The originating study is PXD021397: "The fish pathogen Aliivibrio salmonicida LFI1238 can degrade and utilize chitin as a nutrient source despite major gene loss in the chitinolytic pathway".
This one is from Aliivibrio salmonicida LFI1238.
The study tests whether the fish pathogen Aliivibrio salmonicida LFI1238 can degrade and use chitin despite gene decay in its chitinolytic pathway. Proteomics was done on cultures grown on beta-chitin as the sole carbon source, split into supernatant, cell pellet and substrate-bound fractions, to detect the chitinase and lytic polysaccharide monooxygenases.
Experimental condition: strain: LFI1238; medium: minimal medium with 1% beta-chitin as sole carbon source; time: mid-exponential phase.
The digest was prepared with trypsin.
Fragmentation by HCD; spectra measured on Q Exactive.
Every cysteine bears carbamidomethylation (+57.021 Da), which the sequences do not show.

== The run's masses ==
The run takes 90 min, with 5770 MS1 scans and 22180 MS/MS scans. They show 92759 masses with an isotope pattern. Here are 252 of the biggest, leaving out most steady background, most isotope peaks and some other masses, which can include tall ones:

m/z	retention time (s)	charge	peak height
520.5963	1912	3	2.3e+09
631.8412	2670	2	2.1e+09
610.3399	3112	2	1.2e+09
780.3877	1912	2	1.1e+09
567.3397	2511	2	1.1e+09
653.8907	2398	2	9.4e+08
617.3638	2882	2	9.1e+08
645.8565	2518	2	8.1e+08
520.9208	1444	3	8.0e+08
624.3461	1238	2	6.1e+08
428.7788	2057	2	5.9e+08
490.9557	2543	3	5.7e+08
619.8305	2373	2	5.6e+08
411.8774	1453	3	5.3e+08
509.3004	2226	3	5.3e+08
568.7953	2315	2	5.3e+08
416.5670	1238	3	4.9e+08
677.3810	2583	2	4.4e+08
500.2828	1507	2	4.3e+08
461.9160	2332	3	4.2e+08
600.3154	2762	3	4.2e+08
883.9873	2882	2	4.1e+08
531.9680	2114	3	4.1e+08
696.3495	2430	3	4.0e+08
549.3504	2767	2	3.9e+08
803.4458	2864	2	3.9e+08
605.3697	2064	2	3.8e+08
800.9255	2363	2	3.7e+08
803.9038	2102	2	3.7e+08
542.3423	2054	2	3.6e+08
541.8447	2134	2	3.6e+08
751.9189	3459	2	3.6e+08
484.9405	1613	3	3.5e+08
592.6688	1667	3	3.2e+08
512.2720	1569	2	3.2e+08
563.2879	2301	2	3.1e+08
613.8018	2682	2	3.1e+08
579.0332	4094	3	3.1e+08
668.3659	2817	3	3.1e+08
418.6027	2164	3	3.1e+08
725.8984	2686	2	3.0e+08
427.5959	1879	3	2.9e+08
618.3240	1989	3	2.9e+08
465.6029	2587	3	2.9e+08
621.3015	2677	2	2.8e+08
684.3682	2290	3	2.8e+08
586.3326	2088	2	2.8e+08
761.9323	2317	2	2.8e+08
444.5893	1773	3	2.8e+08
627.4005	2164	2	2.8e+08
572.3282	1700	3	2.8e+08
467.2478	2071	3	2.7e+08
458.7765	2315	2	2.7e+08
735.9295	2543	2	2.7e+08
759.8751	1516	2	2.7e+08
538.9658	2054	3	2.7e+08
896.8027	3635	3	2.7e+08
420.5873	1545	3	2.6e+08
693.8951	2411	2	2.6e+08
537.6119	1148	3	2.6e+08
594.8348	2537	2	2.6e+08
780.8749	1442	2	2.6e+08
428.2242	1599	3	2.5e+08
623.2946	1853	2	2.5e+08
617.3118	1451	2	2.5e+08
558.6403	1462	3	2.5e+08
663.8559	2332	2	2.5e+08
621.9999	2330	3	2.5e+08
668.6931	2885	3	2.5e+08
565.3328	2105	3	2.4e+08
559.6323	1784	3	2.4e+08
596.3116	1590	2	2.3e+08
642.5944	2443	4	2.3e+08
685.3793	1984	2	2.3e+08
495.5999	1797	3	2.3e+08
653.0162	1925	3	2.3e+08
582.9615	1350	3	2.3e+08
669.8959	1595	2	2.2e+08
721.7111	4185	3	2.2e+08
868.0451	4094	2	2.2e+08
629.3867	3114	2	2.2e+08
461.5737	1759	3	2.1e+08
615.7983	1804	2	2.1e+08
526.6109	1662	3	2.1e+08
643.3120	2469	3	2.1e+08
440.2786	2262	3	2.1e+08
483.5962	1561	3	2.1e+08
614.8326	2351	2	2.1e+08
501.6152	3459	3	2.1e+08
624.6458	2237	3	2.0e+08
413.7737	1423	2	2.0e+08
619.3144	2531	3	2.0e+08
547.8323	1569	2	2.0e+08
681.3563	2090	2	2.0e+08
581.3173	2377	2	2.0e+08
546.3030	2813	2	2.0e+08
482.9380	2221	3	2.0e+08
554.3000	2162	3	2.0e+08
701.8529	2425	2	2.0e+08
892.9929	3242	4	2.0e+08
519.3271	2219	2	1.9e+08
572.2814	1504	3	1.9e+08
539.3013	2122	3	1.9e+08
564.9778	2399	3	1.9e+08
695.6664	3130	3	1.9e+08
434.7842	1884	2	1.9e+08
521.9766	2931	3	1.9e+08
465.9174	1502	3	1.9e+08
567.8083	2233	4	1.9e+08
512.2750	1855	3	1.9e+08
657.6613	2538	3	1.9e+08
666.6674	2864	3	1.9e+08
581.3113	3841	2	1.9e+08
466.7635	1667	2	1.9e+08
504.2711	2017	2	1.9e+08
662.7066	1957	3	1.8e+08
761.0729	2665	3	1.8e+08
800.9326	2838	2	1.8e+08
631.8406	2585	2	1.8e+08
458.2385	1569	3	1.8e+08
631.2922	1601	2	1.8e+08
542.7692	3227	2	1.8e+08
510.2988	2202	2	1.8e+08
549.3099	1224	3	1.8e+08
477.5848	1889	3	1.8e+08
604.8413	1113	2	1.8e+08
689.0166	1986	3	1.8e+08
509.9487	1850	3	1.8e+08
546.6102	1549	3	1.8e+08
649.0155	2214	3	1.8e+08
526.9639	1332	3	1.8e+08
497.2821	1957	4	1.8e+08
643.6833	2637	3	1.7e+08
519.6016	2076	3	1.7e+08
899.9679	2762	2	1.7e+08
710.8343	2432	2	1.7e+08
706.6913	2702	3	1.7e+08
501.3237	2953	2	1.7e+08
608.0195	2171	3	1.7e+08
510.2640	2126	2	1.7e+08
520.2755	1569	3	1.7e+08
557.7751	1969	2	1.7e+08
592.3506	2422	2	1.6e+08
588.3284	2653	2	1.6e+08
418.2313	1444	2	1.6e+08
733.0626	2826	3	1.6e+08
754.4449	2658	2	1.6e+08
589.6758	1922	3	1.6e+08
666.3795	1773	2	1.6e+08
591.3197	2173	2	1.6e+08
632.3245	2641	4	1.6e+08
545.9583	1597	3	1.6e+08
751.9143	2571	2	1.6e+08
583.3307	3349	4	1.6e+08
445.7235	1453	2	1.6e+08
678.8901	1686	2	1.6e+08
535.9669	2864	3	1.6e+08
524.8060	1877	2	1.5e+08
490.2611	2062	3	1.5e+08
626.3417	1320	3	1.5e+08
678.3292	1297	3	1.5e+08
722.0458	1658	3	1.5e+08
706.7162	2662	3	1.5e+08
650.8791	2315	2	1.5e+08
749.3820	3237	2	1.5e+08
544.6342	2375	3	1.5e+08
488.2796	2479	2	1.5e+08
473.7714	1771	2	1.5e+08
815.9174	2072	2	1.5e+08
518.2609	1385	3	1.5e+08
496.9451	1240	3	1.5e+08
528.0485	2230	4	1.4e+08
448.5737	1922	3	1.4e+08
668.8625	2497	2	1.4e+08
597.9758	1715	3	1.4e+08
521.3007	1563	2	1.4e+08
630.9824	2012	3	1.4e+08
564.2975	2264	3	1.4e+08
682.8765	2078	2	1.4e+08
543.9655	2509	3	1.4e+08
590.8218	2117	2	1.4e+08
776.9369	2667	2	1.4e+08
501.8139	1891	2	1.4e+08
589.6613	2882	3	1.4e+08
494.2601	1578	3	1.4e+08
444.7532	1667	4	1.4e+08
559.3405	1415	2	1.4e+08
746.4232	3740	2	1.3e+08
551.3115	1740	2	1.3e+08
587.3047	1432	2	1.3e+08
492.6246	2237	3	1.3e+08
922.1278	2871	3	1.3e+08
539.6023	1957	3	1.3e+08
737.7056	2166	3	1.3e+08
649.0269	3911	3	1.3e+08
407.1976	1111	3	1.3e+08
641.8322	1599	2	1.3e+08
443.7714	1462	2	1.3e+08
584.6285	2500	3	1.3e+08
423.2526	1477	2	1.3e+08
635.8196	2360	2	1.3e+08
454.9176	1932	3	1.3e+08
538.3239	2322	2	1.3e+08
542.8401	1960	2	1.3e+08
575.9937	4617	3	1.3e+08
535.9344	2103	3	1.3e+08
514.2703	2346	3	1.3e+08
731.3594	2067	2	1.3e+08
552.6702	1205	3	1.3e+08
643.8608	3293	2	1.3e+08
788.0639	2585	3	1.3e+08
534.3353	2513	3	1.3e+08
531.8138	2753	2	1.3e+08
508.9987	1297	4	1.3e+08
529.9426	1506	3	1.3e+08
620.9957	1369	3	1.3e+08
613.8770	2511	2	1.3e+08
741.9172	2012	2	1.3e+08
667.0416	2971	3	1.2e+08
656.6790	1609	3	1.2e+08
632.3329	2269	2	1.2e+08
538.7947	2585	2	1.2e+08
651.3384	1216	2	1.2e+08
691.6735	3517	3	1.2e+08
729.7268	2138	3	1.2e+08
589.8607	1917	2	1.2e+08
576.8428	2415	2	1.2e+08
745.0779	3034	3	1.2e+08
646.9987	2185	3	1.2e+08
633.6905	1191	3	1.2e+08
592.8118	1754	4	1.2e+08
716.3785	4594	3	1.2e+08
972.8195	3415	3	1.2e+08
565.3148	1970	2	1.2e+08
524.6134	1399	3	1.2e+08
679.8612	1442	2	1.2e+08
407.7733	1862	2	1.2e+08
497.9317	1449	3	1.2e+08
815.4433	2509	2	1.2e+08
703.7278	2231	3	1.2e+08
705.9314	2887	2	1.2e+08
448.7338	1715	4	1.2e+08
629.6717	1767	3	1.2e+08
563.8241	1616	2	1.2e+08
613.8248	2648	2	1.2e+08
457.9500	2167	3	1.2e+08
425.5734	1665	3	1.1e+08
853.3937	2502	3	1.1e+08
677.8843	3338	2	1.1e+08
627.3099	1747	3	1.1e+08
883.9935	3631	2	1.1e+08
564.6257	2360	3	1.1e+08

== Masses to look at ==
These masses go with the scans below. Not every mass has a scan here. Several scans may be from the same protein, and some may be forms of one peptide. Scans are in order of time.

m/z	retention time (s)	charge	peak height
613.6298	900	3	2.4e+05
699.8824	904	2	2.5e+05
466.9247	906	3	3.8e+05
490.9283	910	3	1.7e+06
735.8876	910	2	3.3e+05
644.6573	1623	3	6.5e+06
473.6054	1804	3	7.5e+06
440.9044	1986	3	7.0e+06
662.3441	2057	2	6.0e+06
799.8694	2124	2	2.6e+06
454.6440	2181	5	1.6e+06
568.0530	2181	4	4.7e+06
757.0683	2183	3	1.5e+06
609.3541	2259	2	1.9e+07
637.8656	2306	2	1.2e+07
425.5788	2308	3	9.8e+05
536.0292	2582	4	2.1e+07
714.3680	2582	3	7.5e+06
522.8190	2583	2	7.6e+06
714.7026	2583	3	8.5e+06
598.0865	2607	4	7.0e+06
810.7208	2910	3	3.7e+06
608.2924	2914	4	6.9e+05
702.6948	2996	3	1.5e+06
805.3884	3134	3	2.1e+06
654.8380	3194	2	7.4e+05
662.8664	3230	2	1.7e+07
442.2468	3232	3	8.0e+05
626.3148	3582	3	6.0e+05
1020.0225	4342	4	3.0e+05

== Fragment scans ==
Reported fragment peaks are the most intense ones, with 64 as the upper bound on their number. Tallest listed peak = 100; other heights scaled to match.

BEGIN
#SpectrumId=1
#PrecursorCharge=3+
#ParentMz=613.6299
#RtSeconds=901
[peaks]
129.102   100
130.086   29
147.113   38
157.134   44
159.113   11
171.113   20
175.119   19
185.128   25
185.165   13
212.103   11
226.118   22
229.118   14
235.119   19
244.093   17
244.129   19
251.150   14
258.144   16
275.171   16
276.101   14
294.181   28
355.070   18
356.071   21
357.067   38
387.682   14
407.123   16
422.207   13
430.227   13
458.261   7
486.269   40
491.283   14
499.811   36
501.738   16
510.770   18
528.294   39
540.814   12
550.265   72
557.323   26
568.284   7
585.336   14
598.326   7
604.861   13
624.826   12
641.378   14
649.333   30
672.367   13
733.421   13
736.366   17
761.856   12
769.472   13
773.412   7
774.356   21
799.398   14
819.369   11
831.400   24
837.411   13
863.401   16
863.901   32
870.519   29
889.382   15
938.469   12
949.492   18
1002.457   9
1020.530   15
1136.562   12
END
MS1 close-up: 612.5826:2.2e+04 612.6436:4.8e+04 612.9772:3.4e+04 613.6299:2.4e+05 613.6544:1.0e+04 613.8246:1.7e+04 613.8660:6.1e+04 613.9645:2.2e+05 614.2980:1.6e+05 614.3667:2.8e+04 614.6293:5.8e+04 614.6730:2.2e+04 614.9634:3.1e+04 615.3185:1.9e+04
Best match: IGM[Oxidation]ANRDIDTSVGAM[Oxidation]QK, probability 0.99
Protein: Cytochrome c-type biogenesis protein (VSAL_I2273, B6EJ31)
Assigned peaks: 147.113 = y1; 275.171 = y2; 422.207 = y3; 550.265 = y5; 649.333 = y6; 736.366 = y7; 837.411 = y8; 863.401 = y16^2; 171.113 = b2; 774.356 = b7; 387.682 = b7^2; 501.738 = b9^2; 129.102 = y1-H2O; 130.086 = y1-NH3; 258.144 = y2-NH3; 486.269 = y5-CH4SO; 585.336 = y6-CH4SO; 672.367 = y7-CH4SO; 773.412 = y8-CH4SO; 831.400 = y16-CH4SO^2; 938.469 = b9-CH4SO; 226.118 = int. SVG-H2O; 244.129 = int. SVG; 276.101 = int. GM[Oxidation]A; 863.901 = y16^2 iso1
Probably mixed in: IDKTKLPHFK, 2+, precursor 613.87. Ions: 229.118 = b2; 294.181 = y2; 458.261 = b4; 528.294 = y4; 641.378 = y5; 769.472 = y6; 870.519 = y7

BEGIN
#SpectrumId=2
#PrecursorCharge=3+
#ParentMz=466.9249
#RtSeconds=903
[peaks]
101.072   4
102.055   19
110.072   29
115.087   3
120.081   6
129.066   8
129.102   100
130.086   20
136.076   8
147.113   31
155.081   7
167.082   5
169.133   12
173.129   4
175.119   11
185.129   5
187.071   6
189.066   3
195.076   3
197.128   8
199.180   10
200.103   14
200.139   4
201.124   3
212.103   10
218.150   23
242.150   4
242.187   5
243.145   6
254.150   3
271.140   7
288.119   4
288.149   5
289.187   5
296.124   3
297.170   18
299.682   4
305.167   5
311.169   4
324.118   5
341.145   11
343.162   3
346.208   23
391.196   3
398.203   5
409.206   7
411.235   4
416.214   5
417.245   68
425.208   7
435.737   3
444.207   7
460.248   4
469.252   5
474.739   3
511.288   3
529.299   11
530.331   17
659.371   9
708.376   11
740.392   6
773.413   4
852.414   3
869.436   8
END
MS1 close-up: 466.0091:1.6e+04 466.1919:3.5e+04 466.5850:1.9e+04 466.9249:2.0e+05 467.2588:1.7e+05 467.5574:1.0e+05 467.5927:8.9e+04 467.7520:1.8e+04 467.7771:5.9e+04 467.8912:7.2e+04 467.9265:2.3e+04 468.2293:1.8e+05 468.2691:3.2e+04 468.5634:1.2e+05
Best match: IKGETPNEIAGAAK, probability 0.99
Protein: Anthranilate phosphoribosyltransferase (trpD, B6EJA5)
Assigned peaks: 147.113 = y1; 218.150 = y2; 289.187 = y3; 346.208 = y4; 417.245 = y5; 530.331 = y6; 659.371 = y7; 773.413 = y8; 435.737 = y9^2; 242.187 = b2; 529.299 = b5; 740.392 = b7; 869.436 = b8; 129.102 = y1-H2O; 130.086 = y1-NH3; 200.139 = y2-H2O; 201.124 = y2-NH3; 511.288 = b5-H2O; 305.167 = b6-NH3^2; 852.414 = b8-NH3; 200.103 = int. AGA; 242.150 = int. IAG; 271.140 = int. AGAA; 288.119 = int. GET; 341.145 = int. PNE; 416.214 = int. KGET; 102.055 = Imm-E

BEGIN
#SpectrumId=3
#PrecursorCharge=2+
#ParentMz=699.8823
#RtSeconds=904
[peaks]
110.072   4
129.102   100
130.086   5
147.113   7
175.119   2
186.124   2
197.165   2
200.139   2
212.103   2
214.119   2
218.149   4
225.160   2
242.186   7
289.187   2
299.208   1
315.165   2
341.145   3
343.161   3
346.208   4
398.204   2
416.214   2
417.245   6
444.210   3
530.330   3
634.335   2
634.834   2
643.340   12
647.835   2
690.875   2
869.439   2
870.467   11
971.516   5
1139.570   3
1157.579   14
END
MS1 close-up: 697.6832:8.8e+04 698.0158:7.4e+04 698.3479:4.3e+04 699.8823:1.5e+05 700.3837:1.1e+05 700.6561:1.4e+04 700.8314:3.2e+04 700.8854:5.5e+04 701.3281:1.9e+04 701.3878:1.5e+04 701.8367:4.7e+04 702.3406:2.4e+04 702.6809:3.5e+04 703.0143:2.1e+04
The same neutral mass as scan 2, in a different charge state and at about the same time. Recurring here: scan 2's b2, b8, y1, y2, y3, y4, y5 and y6.
Best match: IKGETPNEIAGAAK, probability 0.99
Protein: Anthranilate phosphoribosyltransferase (trpD, B6EJA5)
Assigned peaks: 147.113 = y1; 218.149 = y2; 289.187 = y3; 346.208 = y4; 417.245 = y5; 530.330 = y6; 870.467 = y9; 971.516 = y10; 1157.579 = y12; 643.340 = y13^2; 242.186 = b2; 299.208 = b3; 869.439 = b8; 129.102 = y1-H2O; 130.086 = y1-NH3; 200.139 = y2-H2O; 1139.570 = y12-H2O; 634.335 = y13-H2O^2; 634.834 = y13-NH3^2; 225.160 = b2-NH3; 690.875 = precursor-H2O^2; 186.124 = int. KG; 212.103 = int. PN; 315.165 = int. KGE; 341.145 = int. PNE; 416.214 = int. KGET

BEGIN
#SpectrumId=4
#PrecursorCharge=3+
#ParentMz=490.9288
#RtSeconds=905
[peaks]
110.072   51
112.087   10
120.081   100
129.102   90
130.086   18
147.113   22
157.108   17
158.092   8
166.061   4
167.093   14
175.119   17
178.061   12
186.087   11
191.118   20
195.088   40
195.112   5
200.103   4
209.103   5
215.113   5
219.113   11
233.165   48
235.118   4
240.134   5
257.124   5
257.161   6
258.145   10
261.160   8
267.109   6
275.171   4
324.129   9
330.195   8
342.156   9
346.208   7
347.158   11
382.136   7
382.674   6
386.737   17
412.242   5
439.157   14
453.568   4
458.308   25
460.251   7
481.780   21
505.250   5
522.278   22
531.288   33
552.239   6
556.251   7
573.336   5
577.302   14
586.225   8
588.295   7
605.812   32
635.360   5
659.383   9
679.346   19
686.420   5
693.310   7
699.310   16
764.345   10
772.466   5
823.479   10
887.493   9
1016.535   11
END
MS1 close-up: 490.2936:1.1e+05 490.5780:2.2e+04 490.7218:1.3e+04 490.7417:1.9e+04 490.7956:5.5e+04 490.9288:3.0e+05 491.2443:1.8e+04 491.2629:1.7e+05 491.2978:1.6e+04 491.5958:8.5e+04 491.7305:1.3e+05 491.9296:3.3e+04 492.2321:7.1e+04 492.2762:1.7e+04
Best match: LFGHEDLKANAQK, probability 0.99
Protein: Anthranilate phosphoribosyltransferase (trpD, B6EJA5)
Assigned peaks: 147.113 = y1; 275.171 = y2; 346.208 = y3; 460.251 = y4; 531.288 = y5; 659.383 = y6; 330.195 = y6^2; 772.466 = y7; 386.737 = y7^2; 887.493 = y8; 1016.535 = y9; 577.302 = y10^2; 605.812 = y11^2; 679.346 = y12^2; 261.160 = b2; 699.310 = b6; 129.102 = y1-H2O; 130.086 = y1-NH3; 257.161 = y2-H2O; 258.145 = y2-NH3; 233.165 = a2; 158.092 = int. AN-CO; 167.093 = int. GH-CO; 186.087 = int. AN; 195.088 = int. GH; 200.103 = int. AQ; 257.124 = int. ANA; 267.109 = int. HE; 324.129 = int. GHE; 342.156 = int. FGH; 382.136 = int. HED; 439.157 = int. GHED; 110.072 = Imm-H; 120.081 = Imm-F

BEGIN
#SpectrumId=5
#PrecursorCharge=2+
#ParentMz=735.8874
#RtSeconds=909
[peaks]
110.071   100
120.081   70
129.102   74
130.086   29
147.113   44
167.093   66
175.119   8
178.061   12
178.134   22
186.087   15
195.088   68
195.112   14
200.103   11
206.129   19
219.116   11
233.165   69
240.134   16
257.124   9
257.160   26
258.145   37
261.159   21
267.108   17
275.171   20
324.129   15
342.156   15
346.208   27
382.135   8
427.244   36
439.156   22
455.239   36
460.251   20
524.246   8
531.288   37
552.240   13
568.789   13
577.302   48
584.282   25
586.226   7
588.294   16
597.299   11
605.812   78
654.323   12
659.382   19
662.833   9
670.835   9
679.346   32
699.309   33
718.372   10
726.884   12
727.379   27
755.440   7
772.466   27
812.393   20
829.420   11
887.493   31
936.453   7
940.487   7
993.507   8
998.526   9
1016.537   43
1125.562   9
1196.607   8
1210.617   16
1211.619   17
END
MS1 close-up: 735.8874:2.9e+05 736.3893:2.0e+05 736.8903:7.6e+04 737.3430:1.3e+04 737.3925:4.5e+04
The same neutral mass as scan 4, in a different charge state and at about the same time. Recurring here: scan 4's y5, y6, y7, y8, y9, y10^2, y11^2 and y12^2.
Best match: LFGHEDLKANAQK, probability 0.99
Protein: Anthranilate phosphoribosyltransferase (trpD, B6EJA5)
Assigned peaks: 147.113 = y1; 275.171 = y2; 346.208 = y3; 460.251 = y4; 531.288 = y5; 659.382 = y6; 772.466 = y7; 887.493 = y8; 1016.537 = y9; 577.302 = y10^2; 1210.617 = y11; 605.812 = y11^2; 679.346 = y12^2; 261.159 = b2; 455.239 = b4; 584.282 = b5; 699.309 = b6; 812.393 = b7; 940.487 = b8; 1125.562 = b10; 1196.607 = b11; 662.833 = b12^2; 129.102 = y1-H2O; 130.086 = y1-NH3; 257.160 = y2-H2O; 258.145 = y2-NH3; 755.440 = y7-NH3; 998.526 = y9-H2O; 568.789 = y10-NH3^2; 597.299 = y11-NH3^2; 670.835 = y12-NH3^2; 993.507 = b9-H2O; 654.323 = b12-NH3^2; 233.165 = a2; 427.244 = a4; 726.884 = precursor-H2O^2; 727.379 = precursor-NH3^2; 167.093 = int. GH-CO; 186.087 = int. AN; 195.088 = int. GH; 200.103 = int. AQ; 257.124 = int. ANA; 267.108 = int. HE; 324.129 = int. GHE; 342.156 = int. FGH; 382.135 = int. HED; 439.156 = int. GHED; 110.071 = Imm-H; 120.081 = Imm-F; 1211.619 = y11 iso1

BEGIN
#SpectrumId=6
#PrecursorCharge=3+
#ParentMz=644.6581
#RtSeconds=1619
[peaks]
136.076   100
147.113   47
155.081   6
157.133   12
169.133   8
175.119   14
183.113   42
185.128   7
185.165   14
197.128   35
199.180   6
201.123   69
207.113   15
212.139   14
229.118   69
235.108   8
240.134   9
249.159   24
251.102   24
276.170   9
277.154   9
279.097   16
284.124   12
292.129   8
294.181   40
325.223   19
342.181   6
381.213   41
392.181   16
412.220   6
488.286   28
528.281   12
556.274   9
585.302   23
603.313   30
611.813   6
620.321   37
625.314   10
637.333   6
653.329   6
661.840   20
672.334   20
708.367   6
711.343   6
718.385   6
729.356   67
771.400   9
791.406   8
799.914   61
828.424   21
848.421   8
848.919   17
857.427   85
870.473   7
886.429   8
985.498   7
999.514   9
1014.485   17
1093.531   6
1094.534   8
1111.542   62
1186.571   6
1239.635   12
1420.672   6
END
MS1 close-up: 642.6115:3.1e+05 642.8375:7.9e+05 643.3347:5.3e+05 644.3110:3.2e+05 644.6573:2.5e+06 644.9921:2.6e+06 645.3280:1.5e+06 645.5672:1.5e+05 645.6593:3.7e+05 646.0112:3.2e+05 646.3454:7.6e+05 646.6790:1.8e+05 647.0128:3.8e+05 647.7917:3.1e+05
Best match: unknown

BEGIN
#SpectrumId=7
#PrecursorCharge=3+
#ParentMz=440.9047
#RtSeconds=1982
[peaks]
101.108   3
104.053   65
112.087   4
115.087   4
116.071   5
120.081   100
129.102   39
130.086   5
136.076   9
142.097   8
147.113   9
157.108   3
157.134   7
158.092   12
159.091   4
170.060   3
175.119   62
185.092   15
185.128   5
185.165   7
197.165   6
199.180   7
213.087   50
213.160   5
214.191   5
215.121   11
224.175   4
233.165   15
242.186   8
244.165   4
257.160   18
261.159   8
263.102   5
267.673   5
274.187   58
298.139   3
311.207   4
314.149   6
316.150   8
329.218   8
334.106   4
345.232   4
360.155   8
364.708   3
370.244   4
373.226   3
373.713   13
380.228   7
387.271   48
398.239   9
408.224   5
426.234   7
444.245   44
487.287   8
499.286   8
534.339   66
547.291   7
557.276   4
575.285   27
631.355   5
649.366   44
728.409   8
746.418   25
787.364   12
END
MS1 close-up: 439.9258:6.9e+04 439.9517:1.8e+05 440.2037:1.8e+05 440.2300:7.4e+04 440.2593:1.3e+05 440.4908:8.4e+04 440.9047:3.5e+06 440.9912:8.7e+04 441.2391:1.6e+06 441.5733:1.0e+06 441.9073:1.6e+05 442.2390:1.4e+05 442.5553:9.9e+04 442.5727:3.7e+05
Best match: KLSDMPDFIVR, probability 0.99
Protein: Cytochrome c-type biogenesis protein (VSAL_I2273, B6EJ31)
Assigned peaks: 175.119 = y1; 274.187 = y2; 387.271 = y3; 534.339 = y4; 267.673 = y4^2; 649.366 = y5; 746.418 = y6; 373.713 = y6^2; 242.186 = b2; 329.218 = b3; 444.245 = b4; 575.285 = b5; 787.364 = b7; 157.108 = y1-H2O; 158.092 = y1-NH3; 257.160 = y2-NH3; 370.244 = y3-NH3; 631.355 = y5-H2O; 728.409 = y6-H2O; 364.708 = y6-H2O^2; 224.175 = b2-H2O; 311.207 = b3-H2O; 426.234 = b4-H2O; 557.276 = b5-H2O; 101.108 = a1; 214.191 = a2; 547.291 = a5; 185.092 = int. PD-CO; 185.165 = int. IV-CO; 213.087 = int. PD; 213.160 = int. IV; 233.165 = int. FI-CO; 261.159 = int. FI; 263.102 = int. DF; 298.139 = int. LSD-H2O; 316.150 = int. LSD; 334.106 = int. SDM; 360.155 = int. PDF; 104.053 = Imm-M; 112.087 = Imm-R-NH3; 120.081 = Imm-F

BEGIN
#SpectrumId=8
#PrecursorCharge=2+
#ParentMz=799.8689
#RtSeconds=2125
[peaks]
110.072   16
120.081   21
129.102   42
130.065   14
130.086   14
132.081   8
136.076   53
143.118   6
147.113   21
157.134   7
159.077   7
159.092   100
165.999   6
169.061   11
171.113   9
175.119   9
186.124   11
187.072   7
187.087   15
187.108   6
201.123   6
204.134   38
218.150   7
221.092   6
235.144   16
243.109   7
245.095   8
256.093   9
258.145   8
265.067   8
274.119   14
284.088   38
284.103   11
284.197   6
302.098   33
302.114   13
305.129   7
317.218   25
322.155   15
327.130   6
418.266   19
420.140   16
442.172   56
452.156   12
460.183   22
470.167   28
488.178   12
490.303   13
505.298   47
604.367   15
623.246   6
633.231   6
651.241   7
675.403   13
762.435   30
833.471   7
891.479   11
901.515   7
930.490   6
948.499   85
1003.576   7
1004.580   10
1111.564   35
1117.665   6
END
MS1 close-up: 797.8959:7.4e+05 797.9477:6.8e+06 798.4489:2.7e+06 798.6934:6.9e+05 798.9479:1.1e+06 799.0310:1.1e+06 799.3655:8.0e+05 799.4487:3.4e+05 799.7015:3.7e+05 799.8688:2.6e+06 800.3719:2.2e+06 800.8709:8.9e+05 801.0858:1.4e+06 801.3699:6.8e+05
Best match: EGDWYGESAVSTLGK, probability 0.99
Protein: Cytochrome c-type biogenesis protein (VSAL_I2273, B6EJ31)
Assigned peaks: 147.113 = y1; 204.134 = y2; 317.218 = y3; 418.266 = y4; 505.298 = y5; 604.367 = y6; 675.403 = y7; 762.435 = y8; 891.479 = y9; 948.499 = y10; 1111.564 = y11; 187.072 = b2; 302.098 = b3; 488.178 = b4; 651.241 = b5; 129.102 = y1-H2O; 130.086 = y1-NH3; 186.124 = y2-H2O; 187.108 = y2-NH3; 930.490 = y10-H2O; 169.061 = b2-H2O; 284.088 = b3-H2O; 470.167 = b4-H2O; 633.231 = b5-H2O; 159.077 = a2; 460.183 = a4; 623.246 = a5; 143.118 = int. AV-CO; 171.113 = int. AV; 221.092 = int. YG; 258.145 = int. SAV; 274.119 = int. DW-CO; 302.114 = int. DW; 136.076 = Imm-Y; 159.092 = Imm-W

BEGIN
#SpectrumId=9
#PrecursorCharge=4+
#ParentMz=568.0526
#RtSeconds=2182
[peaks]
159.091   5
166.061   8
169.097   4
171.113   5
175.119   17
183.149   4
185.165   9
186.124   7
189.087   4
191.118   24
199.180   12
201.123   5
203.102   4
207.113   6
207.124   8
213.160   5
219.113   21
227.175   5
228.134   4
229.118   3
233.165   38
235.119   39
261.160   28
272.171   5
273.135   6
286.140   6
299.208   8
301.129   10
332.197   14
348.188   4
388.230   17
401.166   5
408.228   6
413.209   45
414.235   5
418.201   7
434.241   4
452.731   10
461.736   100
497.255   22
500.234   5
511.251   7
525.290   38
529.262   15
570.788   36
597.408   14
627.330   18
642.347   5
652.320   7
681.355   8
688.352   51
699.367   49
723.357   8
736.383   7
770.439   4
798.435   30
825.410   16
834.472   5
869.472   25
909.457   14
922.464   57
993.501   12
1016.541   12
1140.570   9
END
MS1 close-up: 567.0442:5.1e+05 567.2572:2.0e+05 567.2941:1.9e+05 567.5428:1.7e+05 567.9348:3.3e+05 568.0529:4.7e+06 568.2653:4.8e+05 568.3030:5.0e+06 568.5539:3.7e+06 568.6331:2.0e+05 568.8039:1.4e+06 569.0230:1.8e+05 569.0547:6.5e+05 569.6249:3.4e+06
Best match: KAVDDLGVAFLFAPHYHGGVR, probability 0.99
Protein: Anthranilate phosphoribosyltransferase (trpD, B6EJA5)
Assigned peaks: 175.119 = y1; 388.230 = y4; 525.290 = y5; 688.352 = y6; 825.410 = y7; 413.209 = y7^2; 922.464 = y8; 461.736 = y8^2; 993.501 = y9; 497.255 = y9^2; 1140.570 = y10; 570.788 = y10^2; 627.330 = y11^2; 736.383 = y13^2; 299.208 = b3; 414.235 = b4; 529.262 = b5; 642.347 = b6; 699.367 = b7; 798.435 = b8; 869.472 = b9; 1016.541 = b10; 511.251 = b5-H2O; 681.355 = b7-H2O; 770.439 = a8; 169.097 = int. AP; 171.113 = int. AV; 191.118 = int. AF-CO; 201.123 = int. DL-CO; 207.124 = int. PH-CO; 219.113 = int. AF; 228.134 = int. GVA; 229.118 = int. DL; 233.165 = int. FL-CO; 235.119 = int. PH; 261.160 = int. FL; 273.135 = int. HY-CO; 286.140 = int. AVD; 301.129 = int. HY; 332.197 = int. AFL; 401.166 = int. AVDD; 408.228 = int. FLF

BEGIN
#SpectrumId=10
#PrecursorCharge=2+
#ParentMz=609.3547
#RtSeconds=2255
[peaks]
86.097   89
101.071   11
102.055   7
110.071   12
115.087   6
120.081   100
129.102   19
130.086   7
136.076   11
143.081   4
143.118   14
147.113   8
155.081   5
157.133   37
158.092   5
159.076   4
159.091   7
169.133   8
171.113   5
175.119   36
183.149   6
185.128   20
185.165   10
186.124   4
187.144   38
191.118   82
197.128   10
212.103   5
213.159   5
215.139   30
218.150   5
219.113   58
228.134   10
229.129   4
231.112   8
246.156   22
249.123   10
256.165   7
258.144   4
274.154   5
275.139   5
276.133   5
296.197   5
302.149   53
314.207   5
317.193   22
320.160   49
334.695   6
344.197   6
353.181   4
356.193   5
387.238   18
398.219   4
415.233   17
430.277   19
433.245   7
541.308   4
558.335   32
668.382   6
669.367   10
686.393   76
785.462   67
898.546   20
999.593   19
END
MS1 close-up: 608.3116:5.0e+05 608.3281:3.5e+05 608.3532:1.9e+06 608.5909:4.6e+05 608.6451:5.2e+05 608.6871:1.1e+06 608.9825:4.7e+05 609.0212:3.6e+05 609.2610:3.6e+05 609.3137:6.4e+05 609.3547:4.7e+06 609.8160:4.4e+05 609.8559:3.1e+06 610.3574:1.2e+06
Best match: AFTLVQQLAAR, probability 0.99
Protein: Anthranilate phosphoribosyltransferase (trpD, B6EJA5)
Assigned peaks: 175.119 = y1; 246.156 = y2; 317.193 = y3; 430.277 = y4; 558.335 = y5; 686.393 = y6; 785.462 = y7; 898.546 = y8; 999.593 = y9; 219.113 = b2; 320.160 = b3; 433.245 = b4; 158.092 = y1-NH3; 229.129 = y2-NH3; 541.308 = y5-NH3; 669.367 = y6-NH3; 302.149 = b3-H2O; 415.233 = b4-H2O; 191.118 = a2; 115.087 = int. AA-CO; 143.081 = int. AA; 157.133 = int. LA-CO; 185.128 = int. LA; 185.165 = int. LV-CO; 187.144 = int. TL-CO; 197.128 = int. TL-H2O; 213.159 = int. LV; 215.139 = int. TL; 228.134 = int. VQ; 231.112 = int. FT-H2O; 249.123 = int. FT; 256.165 = int. LAA; 296.197 = int. TLV-H2O; 314.207 = int. TLV; 356.193 = int. VQQ; 86.097 = Imm-L/I; 101.071 = Imm-Q; 120.081 = Imm-F

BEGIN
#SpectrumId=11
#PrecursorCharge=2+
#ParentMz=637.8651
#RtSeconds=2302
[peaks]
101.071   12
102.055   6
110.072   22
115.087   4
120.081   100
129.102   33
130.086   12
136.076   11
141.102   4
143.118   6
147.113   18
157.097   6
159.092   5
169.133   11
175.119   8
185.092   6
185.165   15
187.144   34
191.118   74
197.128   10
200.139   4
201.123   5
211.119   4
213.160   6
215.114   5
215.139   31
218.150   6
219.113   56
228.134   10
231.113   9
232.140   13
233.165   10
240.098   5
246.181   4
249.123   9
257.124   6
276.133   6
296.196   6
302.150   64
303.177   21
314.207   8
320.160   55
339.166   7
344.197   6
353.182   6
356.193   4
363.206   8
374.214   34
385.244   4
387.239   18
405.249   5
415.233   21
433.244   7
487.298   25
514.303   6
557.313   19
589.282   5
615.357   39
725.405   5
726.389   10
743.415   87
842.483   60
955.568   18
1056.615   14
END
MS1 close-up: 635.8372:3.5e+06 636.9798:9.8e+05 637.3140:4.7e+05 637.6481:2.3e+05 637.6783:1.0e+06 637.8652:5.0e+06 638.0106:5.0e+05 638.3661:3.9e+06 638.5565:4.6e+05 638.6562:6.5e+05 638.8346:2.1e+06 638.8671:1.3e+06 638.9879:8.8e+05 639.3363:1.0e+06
Against scan 10, the neutral mass is about 57.02 Da heavier. Shared peaks include that scan's b2, b3 and b4. Shifted by that mass: that scan's y1 to 232.140 (y2 here), y2 to 303.177 (y3 here), y3 to 374.214 (y4 here), y4 to 487.298 (y5 here), y5 to 615.357 (y6 here).
Best match: AFTLVQQLAARG, probability 0.99
Protein: Anthranilate phosphoribosyltransferase (trpD, B6EJA5)
Assigned peaks: 232.140 = y2; 303.177 = y3; 374.214 = y4; 487.298 = y5; 615.357 = y6; 743.415 = y7; 842.483 = y8; 955.568 = y9; 1056.615 = y10; 219.113 = b2; 320.160 = b3; 433.244 = b4; 215.114 = y2-NH3; 726.389 = y7-NH3; 302.150 = b3-H2O; 415.233 = b4-H2O; 514.303 = b5-H2O; 191.118 = a2; 405.249 = a4; 185.165 = int. LV-CO; 187.144 = int. TL-CO; 197.128 = int. TL-H2O; 200.139 = int. VQ-CO; 213.160 = int. LV; 215.139 = int. TL; 228.134 = int. VQ; 231.113 = int. FT-H2O; 249.123 = int. FT; 257.124 = int. QQ; 296.196 = int. TLV-H2O; 314.207 = int. TLV; 356.193 = int. VQQ; 101.071 = Imm-Q; 120.081 = Imm-F

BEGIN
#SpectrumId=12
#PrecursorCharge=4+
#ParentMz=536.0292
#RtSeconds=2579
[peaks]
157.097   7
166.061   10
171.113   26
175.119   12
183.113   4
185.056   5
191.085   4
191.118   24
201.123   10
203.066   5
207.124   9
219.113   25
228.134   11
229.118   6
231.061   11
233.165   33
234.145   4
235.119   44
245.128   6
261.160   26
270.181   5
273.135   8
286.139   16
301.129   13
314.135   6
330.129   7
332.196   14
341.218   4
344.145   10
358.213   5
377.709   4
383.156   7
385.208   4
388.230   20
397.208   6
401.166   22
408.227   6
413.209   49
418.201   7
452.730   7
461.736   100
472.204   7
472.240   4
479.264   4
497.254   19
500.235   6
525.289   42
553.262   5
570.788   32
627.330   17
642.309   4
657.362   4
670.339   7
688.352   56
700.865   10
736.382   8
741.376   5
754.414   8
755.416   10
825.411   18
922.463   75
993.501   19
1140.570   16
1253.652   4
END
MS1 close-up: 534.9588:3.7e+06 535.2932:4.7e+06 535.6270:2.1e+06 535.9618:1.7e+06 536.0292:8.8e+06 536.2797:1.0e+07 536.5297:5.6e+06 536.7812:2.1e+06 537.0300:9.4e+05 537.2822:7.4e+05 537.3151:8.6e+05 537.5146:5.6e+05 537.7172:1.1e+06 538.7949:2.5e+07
Compared with scan 9, the neutral mass is about 128.09 Da lighter. The peaks in common include scan 9's y8, y8^2, y9, y9^2, y10, y10^2, y11^2 and y13^2. Moved by the same mass: scan 9's b3 to 171.113 (b2 here), b4 to 286.139 (b3 here), b5 to 401.166 (b4 here), b8 to 670.339 (b7 here), b9 to 741.376 (b8 here).
Best match: AVDDLGVAFLFAPHYHGGVR, probability 0.99
Protein: Anthranilate phosphoribosyltransferase (trpD, B6EJA5)
Assigned peaks: 175.119 = y1; 388.230 = y4; 525.289 = y5; 688.352 = y6; 825.411 = y7; 413.209 = y7^2; 922.463 = y8; 461.736 = y8^2; 993.501 = y9; 497.254 = y9^2; 1140.570 = y10; 570.788 = y10^2; 1253.652 = y11; 627.330 = y11^2; 700.865 = y12^2; 736.382 = y13^2; 171.113 = b2; 286.139 = b3; 401.166 = b4; 670.339 = b7; 741.376 = b8; 383.156 = b4-H2O; 553.262 = b6-H2O; 157.097 = int. GV; 191.118 = int. AF-CO; 201.123 = int. DL-CO; 203.066 = int. DD-CO; 207.124 = int. PH-CO; 219.113 = int. AF; 228.134 = int. GVA; 229.118 = int. DL; 231.061 = int. DD; 233.165 = int. FL-CO; 235.119 = int. PH; 261.160 = int. FL; 270.181 = int. LGV; 273.135 = int. HY-CO; 301.129 = int. HY; 330.129 = int. VDD; 332.196 = int. AFL; 341.218 = int. LGVA; 344.145 = int. DDL; 385.208 = int. DLGV; 408.227 = int. FLF; 479.264 = int. AFLF

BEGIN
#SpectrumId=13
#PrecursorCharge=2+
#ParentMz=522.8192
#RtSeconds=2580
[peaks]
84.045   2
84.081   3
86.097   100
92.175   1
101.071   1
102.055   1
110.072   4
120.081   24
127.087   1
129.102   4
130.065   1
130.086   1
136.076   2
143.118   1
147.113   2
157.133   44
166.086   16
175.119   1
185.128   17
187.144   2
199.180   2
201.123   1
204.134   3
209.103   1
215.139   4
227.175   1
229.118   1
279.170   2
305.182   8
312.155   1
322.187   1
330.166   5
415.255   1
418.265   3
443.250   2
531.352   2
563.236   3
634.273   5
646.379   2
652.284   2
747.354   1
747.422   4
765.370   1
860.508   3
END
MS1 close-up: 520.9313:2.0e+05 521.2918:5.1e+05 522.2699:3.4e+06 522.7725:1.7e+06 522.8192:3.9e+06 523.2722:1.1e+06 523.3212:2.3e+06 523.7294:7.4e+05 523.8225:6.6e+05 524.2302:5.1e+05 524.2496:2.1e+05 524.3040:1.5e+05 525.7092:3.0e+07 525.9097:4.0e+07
Best match: AIITDILTGK, probability 0.99
Protein: Anthranilate phosphoribosyltransferase (trpD, B6EJA5)
Assigned peaks: 147.113 = y1; 204.134 = y2; 305.182 = y3; 418.265 = y4; 531.352 = y5; 646.379 = y6; 747.422 = y7; 860.508 = y8; 185.128 = b2; 129.102 = y1-H2O; 130.086 = y1-NH3; 157.133 = a2; 187.144 = int. IT-CO; 199.180 = int. II-CO; 201.123 = int. DI-CO; 215.139 = int. IT; 227.175 = int. II; 229.118 = int. DI; 312.155 = int. ITD-H2O; 330.166 = int. ITD; 443.250 = int. IITD; 84.081 = Imm-K-NH3; 86.097 = Imm-L/I

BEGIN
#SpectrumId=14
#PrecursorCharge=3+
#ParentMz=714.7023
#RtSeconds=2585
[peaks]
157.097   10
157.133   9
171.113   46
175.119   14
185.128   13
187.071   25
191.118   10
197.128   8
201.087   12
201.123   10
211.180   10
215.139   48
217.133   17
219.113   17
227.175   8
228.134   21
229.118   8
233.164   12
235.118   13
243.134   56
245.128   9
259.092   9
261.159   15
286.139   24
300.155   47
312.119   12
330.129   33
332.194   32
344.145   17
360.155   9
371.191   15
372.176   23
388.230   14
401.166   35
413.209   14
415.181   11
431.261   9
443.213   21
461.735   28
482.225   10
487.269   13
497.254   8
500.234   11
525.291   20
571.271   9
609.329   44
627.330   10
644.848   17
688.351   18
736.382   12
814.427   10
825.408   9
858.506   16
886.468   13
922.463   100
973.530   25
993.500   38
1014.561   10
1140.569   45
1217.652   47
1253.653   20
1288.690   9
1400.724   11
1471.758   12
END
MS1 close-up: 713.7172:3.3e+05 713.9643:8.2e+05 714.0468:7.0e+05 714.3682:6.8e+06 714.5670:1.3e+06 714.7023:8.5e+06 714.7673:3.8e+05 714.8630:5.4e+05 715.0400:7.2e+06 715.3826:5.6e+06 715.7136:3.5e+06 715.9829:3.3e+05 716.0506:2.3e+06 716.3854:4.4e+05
Best match: AVDDLGVAFLFAPHYHGGVR at M+1, probability 0.99
Protein: Anthranilate phosphoribosyltransferase (trpD, B6EJA5)
Assigned peaks: 175.119 = y1; 388.230 = y4; 525.291 = y5; 688.351 = y6; 825.408 = y7; 413.209 = y7^2; 922.463 = y8; 461.735 = y8^2; 993.500 = y9; 497.254 = y9^2; 1140.569 = y10; 1253.653 = y11; 627.330 = y11^2; 1400.724 = y12; 1471.758 = y13; 736.382 = y13^2; 814.427 = y15^2; 171.113 = b2; 286.139 = b3; 401.166 = b4; 571.271 = b6; 228.134 = int. GVA; 330.129 = int. VDD; 332.194 = int. AFL; 344.145 = int. DDL; 443.213 = int. VDDL

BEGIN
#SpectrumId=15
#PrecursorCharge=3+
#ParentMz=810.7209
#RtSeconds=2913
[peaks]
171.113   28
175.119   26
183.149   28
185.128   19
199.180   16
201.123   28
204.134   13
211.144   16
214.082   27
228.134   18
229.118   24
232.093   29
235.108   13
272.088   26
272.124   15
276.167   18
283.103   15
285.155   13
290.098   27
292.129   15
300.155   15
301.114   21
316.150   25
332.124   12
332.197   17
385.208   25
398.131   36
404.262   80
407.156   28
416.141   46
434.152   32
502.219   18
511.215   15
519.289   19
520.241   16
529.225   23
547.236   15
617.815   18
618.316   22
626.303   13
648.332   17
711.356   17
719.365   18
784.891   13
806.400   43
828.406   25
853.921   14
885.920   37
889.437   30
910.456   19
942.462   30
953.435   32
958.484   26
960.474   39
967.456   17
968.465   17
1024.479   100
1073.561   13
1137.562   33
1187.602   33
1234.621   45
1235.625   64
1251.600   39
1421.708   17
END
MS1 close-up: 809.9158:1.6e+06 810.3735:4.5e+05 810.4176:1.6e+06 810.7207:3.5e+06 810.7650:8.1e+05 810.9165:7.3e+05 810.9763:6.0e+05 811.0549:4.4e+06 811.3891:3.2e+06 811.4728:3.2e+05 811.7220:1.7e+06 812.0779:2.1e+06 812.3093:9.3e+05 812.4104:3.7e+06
Best match: SGSSDLLDSFGINLAM[Oxidation]SAEDTRK, probability 0.99
Protein: Anthranilate phosphoribosyltransferase (trpD, B6EJA5)
Assigned peaks: 404.262 = y3; 519.289 = y4; 648.332 = y5; 719.365 = y6; 806.400 = y7; 953.435 = y8; 1024.479 = y9; 1137.562 = y10; 1251.600 = y11; 626.303 = y11^2; 1421.708 = y13; 711.356 = y13^2; 784.891 = y14^2; 828.406 = y15^2; 885.920 = y16^2; 942.462 = y17^2; 232.093 = b3; 434.152 = b5; 547.236 = b6; 889.437 = y8-CH4SO; 960.474 = y9-CH4SO; 1073.561 = y10-CH4SO; 1187.602 = y11-CH4SO; 853.921 = y16-CH4SO^2; 214.082 = b3-H2O; 301.114 = b4-H2O; 416.141 = b5-H2O; 529.225 = b6-H2O; 171.113 = int. GI; 185.128 = int. LA; 201.123 = int. DL-CO; 228.134 = int. IN; 229.118 = int. DL; 235.108 = int. SF; 272.088 = int. SSD-H2O; 285.155 = int. GIN; 290.098 = int. SSD; 292.129 = int. SFG; 316.150 = int. SDL; 407.156 = int. DSFG

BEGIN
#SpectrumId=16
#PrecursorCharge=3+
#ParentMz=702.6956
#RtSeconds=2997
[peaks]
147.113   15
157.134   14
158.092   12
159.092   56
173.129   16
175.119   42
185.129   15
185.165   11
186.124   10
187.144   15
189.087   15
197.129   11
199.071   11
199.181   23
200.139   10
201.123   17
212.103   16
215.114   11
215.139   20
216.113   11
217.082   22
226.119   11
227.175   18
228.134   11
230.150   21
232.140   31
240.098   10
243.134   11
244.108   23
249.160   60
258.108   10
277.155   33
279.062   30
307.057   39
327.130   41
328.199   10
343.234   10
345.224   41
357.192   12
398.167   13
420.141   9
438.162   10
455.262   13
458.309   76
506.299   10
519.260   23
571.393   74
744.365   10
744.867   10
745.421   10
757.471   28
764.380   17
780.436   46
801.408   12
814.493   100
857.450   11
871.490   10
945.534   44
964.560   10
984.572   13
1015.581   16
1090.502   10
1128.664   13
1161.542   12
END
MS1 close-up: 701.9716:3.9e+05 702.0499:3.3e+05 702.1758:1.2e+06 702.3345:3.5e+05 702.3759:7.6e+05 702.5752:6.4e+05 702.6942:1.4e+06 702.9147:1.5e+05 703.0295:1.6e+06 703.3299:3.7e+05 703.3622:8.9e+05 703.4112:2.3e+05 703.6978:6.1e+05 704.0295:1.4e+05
Best match: TKLYEEPNDAMGWLLLGR, probability 0.99
Protein: Cytochrome c-type biogenesis protein (VSAL_I2273, B6EJ31)
Assigned peaks: 175.119 = y1; 232.140 = y2; 345.224 = y3; 458.309 = y4; 571.393 = y5; 757.471 = y6; 814.493 = y7; 945.534 = y8; 230.150 = b2; 343.234 = b3; 506.299 = b4; 764.380 = b6; 1090.502 = b9; 1161.542 = b10; 158.092 = y1-NH3; 215.114 = y2-NH3; 328.199 = y3-NH3; 199.181 = int. LL-CO; 212.103 = int. PN; 216.113 = int. GW-CO; 227.175 = int. LL; 244.108 = int. GW; 249.160 = int. LY-CO; 277.155 = int. LY; 327.130 = int. PND; 357.192 = int. GWL; 398.167 = int. PNDA; 159.092 = Imm-W

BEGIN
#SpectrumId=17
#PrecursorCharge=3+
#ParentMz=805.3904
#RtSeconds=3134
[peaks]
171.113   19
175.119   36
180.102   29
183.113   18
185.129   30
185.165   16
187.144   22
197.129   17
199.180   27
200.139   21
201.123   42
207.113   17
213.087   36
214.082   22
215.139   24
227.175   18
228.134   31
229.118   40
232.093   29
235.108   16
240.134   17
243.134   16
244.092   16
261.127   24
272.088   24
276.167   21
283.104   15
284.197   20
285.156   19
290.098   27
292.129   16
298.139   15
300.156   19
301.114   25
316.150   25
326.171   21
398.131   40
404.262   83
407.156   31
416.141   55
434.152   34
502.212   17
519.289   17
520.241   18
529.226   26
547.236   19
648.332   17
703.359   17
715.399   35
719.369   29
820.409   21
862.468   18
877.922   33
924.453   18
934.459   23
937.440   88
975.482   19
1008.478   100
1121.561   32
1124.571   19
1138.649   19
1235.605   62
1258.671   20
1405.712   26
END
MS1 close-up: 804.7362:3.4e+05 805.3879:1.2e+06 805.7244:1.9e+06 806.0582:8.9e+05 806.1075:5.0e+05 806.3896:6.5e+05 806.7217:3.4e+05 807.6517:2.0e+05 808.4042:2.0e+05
Compared with scan 15, this peptide measures about 15.99 Da lighter. The peaks in common include scan 15's b3, b5, b6, y3, y4, y5 and y6. Shifted by that mass: scan 15's y8 to 937.440, y9 to 1008.478, y10 to 1121.561, y11 to 1235.605, y13 to 1405.712.
Best match: SGSSDLLDSFGINLAMSAEDTRK, probability 0.99
Protein: Anthranilate phosphoribosyltransferase (trpD, B6EJA5)
Assigned peaks: 404.262 = y3; 519.289 = y4; 648.332 = y5; 719.369 = y6; 937.440 = y8; 1008.478 = y9; 1121.561 = y10; 1235.605 = y11; 1405.712 = y13; 703.359 = y13^2; 820.409 = y15^2; 877.922 = y16^2; 934.459 = y17^2; 232.093 = b3; 434.152 = b5; 547.236 = b6; 214.082 = b3-H2O; 301.114 = b4-H2O; 416.141 = b5-H2O; 529.226 = b6-H2O; 171.113 = int. GI; 185.129 = int. LA; 199.180 = int. LL-CO; 200.139 = int. IN-CO; 201.123 = int. DL-CO; 207.113 = int. SF-CO; 227.175 = int. LL; 228.134 = int. IN; 229.118 = int. DL; 235.108 = int. SF; 272.088 = int. SSD-H2O; 285.156 = int. GIN; 290.098 = int. SSD; 292.129 = int. SFG; 298.139 = int. SDL-H2O; 316.150 = int. SDL; 407.156 = int. DSFG

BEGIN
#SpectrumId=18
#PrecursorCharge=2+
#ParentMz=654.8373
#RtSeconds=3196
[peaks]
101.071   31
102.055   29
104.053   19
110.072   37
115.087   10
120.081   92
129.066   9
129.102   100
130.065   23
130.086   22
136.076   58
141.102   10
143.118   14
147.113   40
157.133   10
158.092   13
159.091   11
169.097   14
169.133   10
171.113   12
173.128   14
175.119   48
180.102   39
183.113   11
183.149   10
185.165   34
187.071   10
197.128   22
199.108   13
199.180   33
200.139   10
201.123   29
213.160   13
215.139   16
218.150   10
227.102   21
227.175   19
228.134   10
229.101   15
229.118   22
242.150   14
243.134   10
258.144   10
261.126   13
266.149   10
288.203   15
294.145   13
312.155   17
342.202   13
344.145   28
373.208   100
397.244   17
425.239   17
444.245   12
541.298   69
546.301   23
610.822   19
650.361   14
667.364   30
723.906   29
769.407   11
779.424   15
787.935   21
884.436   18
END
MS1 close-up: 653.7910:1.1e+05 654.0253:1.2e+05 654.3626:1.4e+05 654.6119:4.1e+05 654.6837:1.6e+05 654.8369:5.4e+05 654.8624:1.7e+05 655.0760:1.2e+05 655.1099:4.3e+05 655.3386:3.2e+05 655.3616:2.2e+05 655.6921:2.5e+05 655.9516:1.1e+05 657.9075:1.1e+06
Best match: [Gln->pyro-Glu]-QSLLDDIPAPEK, probability 0.99
Protein: Cytochrome c-type biogenesis protein (VSAL_I2273, B6EJ31)
Assigned peaks: 147.113 = y1; 373.208 = y3; 444.245 = y4; 541.298 = y5; 769.407 = y7; 884.436 = y8; 312.155 = b3; 425.239 = b4; 129.102 = y1-H2O; 130.086 = y1-NH3; 258.144 = y2-H2O; 294.145 = b3-H2O; 397.244 = a4; 266.149 = int. PAP; 342.202 = int. LLD; 344.145 = int. LDD; 101.071 = Imm-Q; 102.055 = Imm-E

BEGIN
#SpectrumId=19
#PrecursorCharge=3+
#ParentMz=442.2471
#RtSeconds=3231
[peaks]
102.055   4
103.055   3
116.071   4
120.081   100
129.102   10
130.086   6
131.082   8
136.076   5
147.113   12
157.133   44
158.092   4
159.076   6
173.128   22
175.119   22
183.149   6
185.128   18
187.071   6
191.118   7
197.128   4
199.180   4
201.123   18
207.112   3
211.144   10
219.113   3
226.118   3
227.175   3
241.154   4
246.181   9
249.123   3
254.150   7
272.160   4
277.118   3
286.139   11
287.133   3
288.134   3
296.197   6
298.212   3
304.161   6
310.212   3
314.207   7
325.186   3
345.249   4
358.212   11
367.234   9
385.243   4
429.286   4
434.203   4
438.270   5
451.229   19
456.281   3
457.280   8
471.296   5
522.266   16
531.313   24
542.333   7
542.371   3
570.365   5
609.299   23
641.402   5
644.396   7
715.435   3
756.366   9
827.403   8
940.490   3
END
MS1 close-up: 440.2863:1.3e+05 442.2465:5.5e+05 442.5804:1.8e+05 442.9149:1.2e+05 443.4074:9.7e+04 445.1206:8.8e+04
Best match: ALSLLAFSAFER, probability 0.99
Protein: Cytochrome c-type biogenesis protein (VSAL_I2273, B6EJ31)
Assigned peaks: 175.119 = y1; 304.161 = y2; 451.229 = y3; 226.118 = y3^2; 522.266 = y4; 609.299 = y5; 756.366 = y6; 827.403 = y7; 940.490 = y8; 185.128 = b2; 272.160 = b3; 385.243 = b4; 158.092 = y1-NH3; 287.133 = y2-NH3; 434.203 = y3-NH3; 254.150 = b3-H2O; 367.234 = b4-H2O; 157.133 = a2; 131.082 = int. SA-CO; 159.076 = int. SA; 173.128 = int. LS-CO; 191.118 = int. AF-CO; 199.180 = int. LL-CO; 201.123 = int. LS; 219.113 = int. AF; 227.175 = int. LL; 249.123 = int. FE-CO; 277.118 = int. FE; 296.197 = int. LSL-H2O; 298.212 = int. LLA; 314.207 = int. LSL; 102.055 = Imm-E; 120.081 = Imm-F

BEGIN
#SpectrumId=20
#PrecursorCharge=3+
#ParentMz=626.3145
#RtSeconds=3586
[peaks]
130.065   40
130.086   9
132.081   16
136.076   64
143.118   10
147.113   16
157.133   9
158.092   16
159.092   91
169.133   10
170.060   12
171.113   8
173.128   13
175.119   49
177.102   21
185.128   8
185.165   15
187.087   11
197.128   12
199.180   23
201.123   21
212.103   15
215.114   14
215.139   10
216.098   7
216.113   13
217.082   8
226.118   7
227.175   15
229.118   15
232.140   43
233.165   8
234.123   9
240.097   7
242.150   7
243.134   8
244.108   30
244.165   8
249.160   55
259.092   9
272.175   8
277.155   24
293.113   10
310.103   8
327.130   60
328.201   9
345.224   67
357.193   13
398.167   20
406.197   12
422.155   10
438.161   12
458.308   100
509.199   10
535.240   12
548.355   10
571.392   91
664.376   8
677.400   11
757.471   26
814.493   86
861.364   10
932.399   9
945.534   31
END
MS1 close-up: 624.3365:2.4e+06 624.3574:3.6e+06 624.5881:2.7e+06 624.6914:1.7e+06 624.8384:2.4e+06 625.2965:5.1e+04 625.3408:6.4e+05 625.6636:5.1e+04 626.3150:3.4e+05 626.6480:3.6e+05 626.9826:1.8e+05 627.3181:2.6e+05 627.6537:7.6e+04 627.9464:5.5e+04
Compared with scan 16, the neutral mass is about 229.14 Da lighter. The peaks in common include that scan's y1, y2, y3, y4, y5, y6, y7 and y8. Moved by the same mass: scan 16's b4 to 277.155 (b2 here), b6 to 535.240 (b4 here), b9 to 861.364 (b7 here), b10 to 932.399 (b8 here).
Best match: LYEEPNDAMGWLLLGR, probability 0.99
Protein: Cytochrome c-type biogenesis protein (VSAL_I2273, B6EJ31)
Assigned peaks: 175.119 = y1; 232.140 = y2; 345.224 = y3; 458.308 = y4; 571.392 = y5; 757.471 = y6; 814.493 = y7; 945.534 = y8; 277.155 = b2; 406.197 = b3; 535.240 = b4; 861.364 = b7; 932.399 = b8; 158.092 = y1-NH3; 215.114 = y2-NH3; 328.201 = y3-NH3; 249.160 = a2; 143.118 = int. LG-CO; 171.113 = int. LG; 199.180 = int. LL-CO; 212.103 = int. PN; 216.113 = int. GW-CO; 227.175 = int. LL; 244.108 = int. GW; 259.092 = int. EE; 293.113 = int. YE; 327.130 = int. PND; 357.193 = int. GWL; 398.167 = int. PNDA; 422.155 = int. YEE; 136.076 = Imm-Y; 159.092 = Imm-W

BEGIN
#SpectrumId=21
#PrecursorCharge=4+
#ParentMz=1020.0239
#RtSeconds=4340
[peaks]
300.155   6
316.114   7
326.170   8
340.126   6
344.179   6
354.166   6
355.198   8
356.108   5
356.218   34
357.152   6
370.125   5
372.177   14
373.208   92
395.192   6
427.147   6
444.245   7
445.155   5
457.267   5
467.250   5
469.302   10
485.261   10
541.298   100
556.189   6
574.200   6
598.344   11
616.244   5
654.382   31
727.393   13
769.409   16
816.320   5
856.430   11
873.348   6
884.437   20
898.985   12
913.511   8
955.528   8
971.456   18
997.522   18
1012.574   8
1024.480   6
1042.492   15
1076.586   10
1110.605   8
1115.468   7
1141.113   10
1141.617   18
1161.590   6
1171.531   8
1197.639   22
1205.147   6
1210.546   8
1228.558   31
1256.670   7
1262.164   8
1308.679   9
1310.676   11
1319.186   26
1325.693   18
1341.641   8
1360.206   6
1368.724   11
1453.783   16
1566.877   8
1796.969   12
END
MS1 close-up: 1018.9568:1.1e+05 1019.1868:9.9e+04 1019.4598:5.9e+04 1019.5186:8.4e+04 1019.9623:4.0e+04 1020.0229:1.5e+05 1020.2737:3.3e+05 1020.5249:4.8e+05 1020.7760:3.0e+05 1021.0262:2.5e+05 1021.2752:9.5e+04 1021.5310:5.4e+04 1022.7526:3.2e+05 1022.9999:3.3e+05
Against scan 18, this peptide measures about 2768.41 Da heavier. Recurring here: scan 18's y3, y4, y5, y7 and y8.
Best match: LLELEEEDAEGLVNNQEELITELKQSLLDDIPAPEK, probability 0.99
Protein: Cytochrome c-type biogenesis protein (VSAL_I2273, B6EJ31)
Assigned peaks: 373.208 = y3; 444.245 = y4; 541.298 = y5; 654.382 = y6; 769.409 = y7; 884.437 = y8; 997.522 = y9; 1110.605 = y10; 1197.639 = y11; 1325.693 = y12; 1453.783 = y13; 1566.877 = y14; 1796.969 = y16; 898.985 = y16^2; 955.528 = y17^2; 1076.586 = y19^2; 1141.113 = y20^2; 1205.147 = y21^2; 1262.164 = y22^2; 1319.186 = y23^2; 1368.724 = y24^2; 356.218 = b3; 469.302 = b4; 598.344 = b5; 727.393 = b6; 856.430 = b7; 971.456 = b8; 1042.492 = b9; 1171.531 = b10; 1228.558 = b11; 1341.641 = b12; 355.198 = y3-H2O; 1308.679 = y12-NH3; 1310.676 = y23-NH3^2; 1360.206 = y24-NH3^2; 1024.480 = b9-H2O; 1210.546 = b11-H2O; 300.155 = int. EGL; 316.114 = int. EDA; 326.170 = int. DIP; 354.166 = int. ELE-H2O; 357.152 = int. NNQ; 372.177 = int. ELE; 395.192 = int. PAPE; 445.155 = int. EEDA; 457.267 = int. ELIT; 485.261 = int. LELE; 1141.617 = y20^2 iso1

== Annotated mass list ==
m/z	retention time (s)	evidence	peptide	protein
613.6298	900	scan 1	IGM[Oxidation]ANRDIDTSVGAM[Oxidation]QK	Cytochrome c-type biogenesis protein (B6EJ31)
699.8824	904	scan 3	IKGETPNEIAGAAK	trpD
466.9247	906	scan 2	IKGETPNEIAGAAK	trpD
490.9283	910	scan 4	LFGHEDLKANAQK	trpD
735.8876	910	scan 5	LFGHEDLKANAQK	trpD
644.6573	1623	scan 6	unlabelled	-
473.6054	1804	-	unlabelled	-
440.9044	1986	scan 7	KLSDMPDFIVR	Cytochrome c-type biogenesis protein (B6EJ31)
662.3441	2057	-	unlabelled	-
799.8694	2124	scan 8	EGDWYGESAVSTLGK	Cytochrome c-type biogenesis protein (B6EJ31)
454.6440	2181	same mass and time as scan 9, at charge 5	KAVDDLGVAFLFAPHYHGGVR	trpD
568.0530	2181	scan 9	KAVDDLGVAFLFAPHYHGGVR	trpD
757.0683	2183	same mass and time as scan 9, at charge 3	KAVDDLGVAFLFAPHYHGGVR	trpD
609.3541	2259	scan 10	AFTLVQQLAAR	trpD
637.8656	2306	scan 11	AFTLVQQLAARG	trpD
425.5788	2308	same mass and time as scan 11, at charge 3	AFTLVQQLAARG	trpD
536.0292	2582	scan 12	AVDDLGVAFLFAPHYHGGVR	trpD
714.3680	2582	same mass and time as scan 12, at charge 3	AVDDLGVAFLFAPHYHGGVR	trpD
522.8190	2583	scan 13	AIITDILTGK	trpD
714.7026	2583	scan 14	AVDDLGVAFLFAPHYHGGVR at M+1	trpD
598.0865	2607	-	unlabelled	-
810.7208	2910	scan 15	SGSSDLLDSFGINLAM[Oxidation]SAEDTRK	trpD
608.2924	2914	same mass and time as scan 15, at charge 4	SGSSDLLDSFGINLAM[Oxidation]SAEDTRK	trpD
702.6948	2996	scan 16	TKLYEEPNDAMGWLLLGR	Cytochrome c-type biogenesis protein (B6EJ31)
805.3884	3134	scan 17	SGSSDLLDSFGINLAMSAEDTRK	trpD
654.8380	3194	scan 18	[Gln->pyro-Glu]-QSLLDDIPAPEK	Cytochrome c-type biogenesis protein (B6EJ31)
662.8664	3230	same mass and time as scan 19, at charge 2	ALSLLAFSAFER	Cytochrome c-type biogenesis protein (B6EJ31)
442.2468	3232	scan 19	ALSLLAFSAFER	Cytochrome c-type biogenesis protein (B6EJ31)
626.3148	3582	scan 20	LYEEPNDAMGWLLLGR	Cytochrome c-type biogenesis protein (B6EJ31)
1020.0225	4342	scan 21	LLELEEEDAEGLVNNQEELITELKQSLLDDIPAPEK	Cytochrome c-type biogenesis protein (B6EJ31)

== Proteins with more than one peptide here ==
- Scans 1, 7, 8, 16, 18, 19, 20 and 21: 8 peptides of Cytochrome c-type biogenesis protein (VSAL_I2273, B6EJ31). These scans cover residues 47-82, 157-191, 239-250, 357-367 and 380-394 of its 404 residues.
- Scans 2, 3, 4, 5, 9, 10, 11, 12, 13, 14, 15 and 17: 8 peptides of Anthranilate phosphoribosyltransferase (trpD, B6EJA5). These scans cover residues 48-61, 120-162, 274-283, 302-314 and 324-335 of its 335 residues.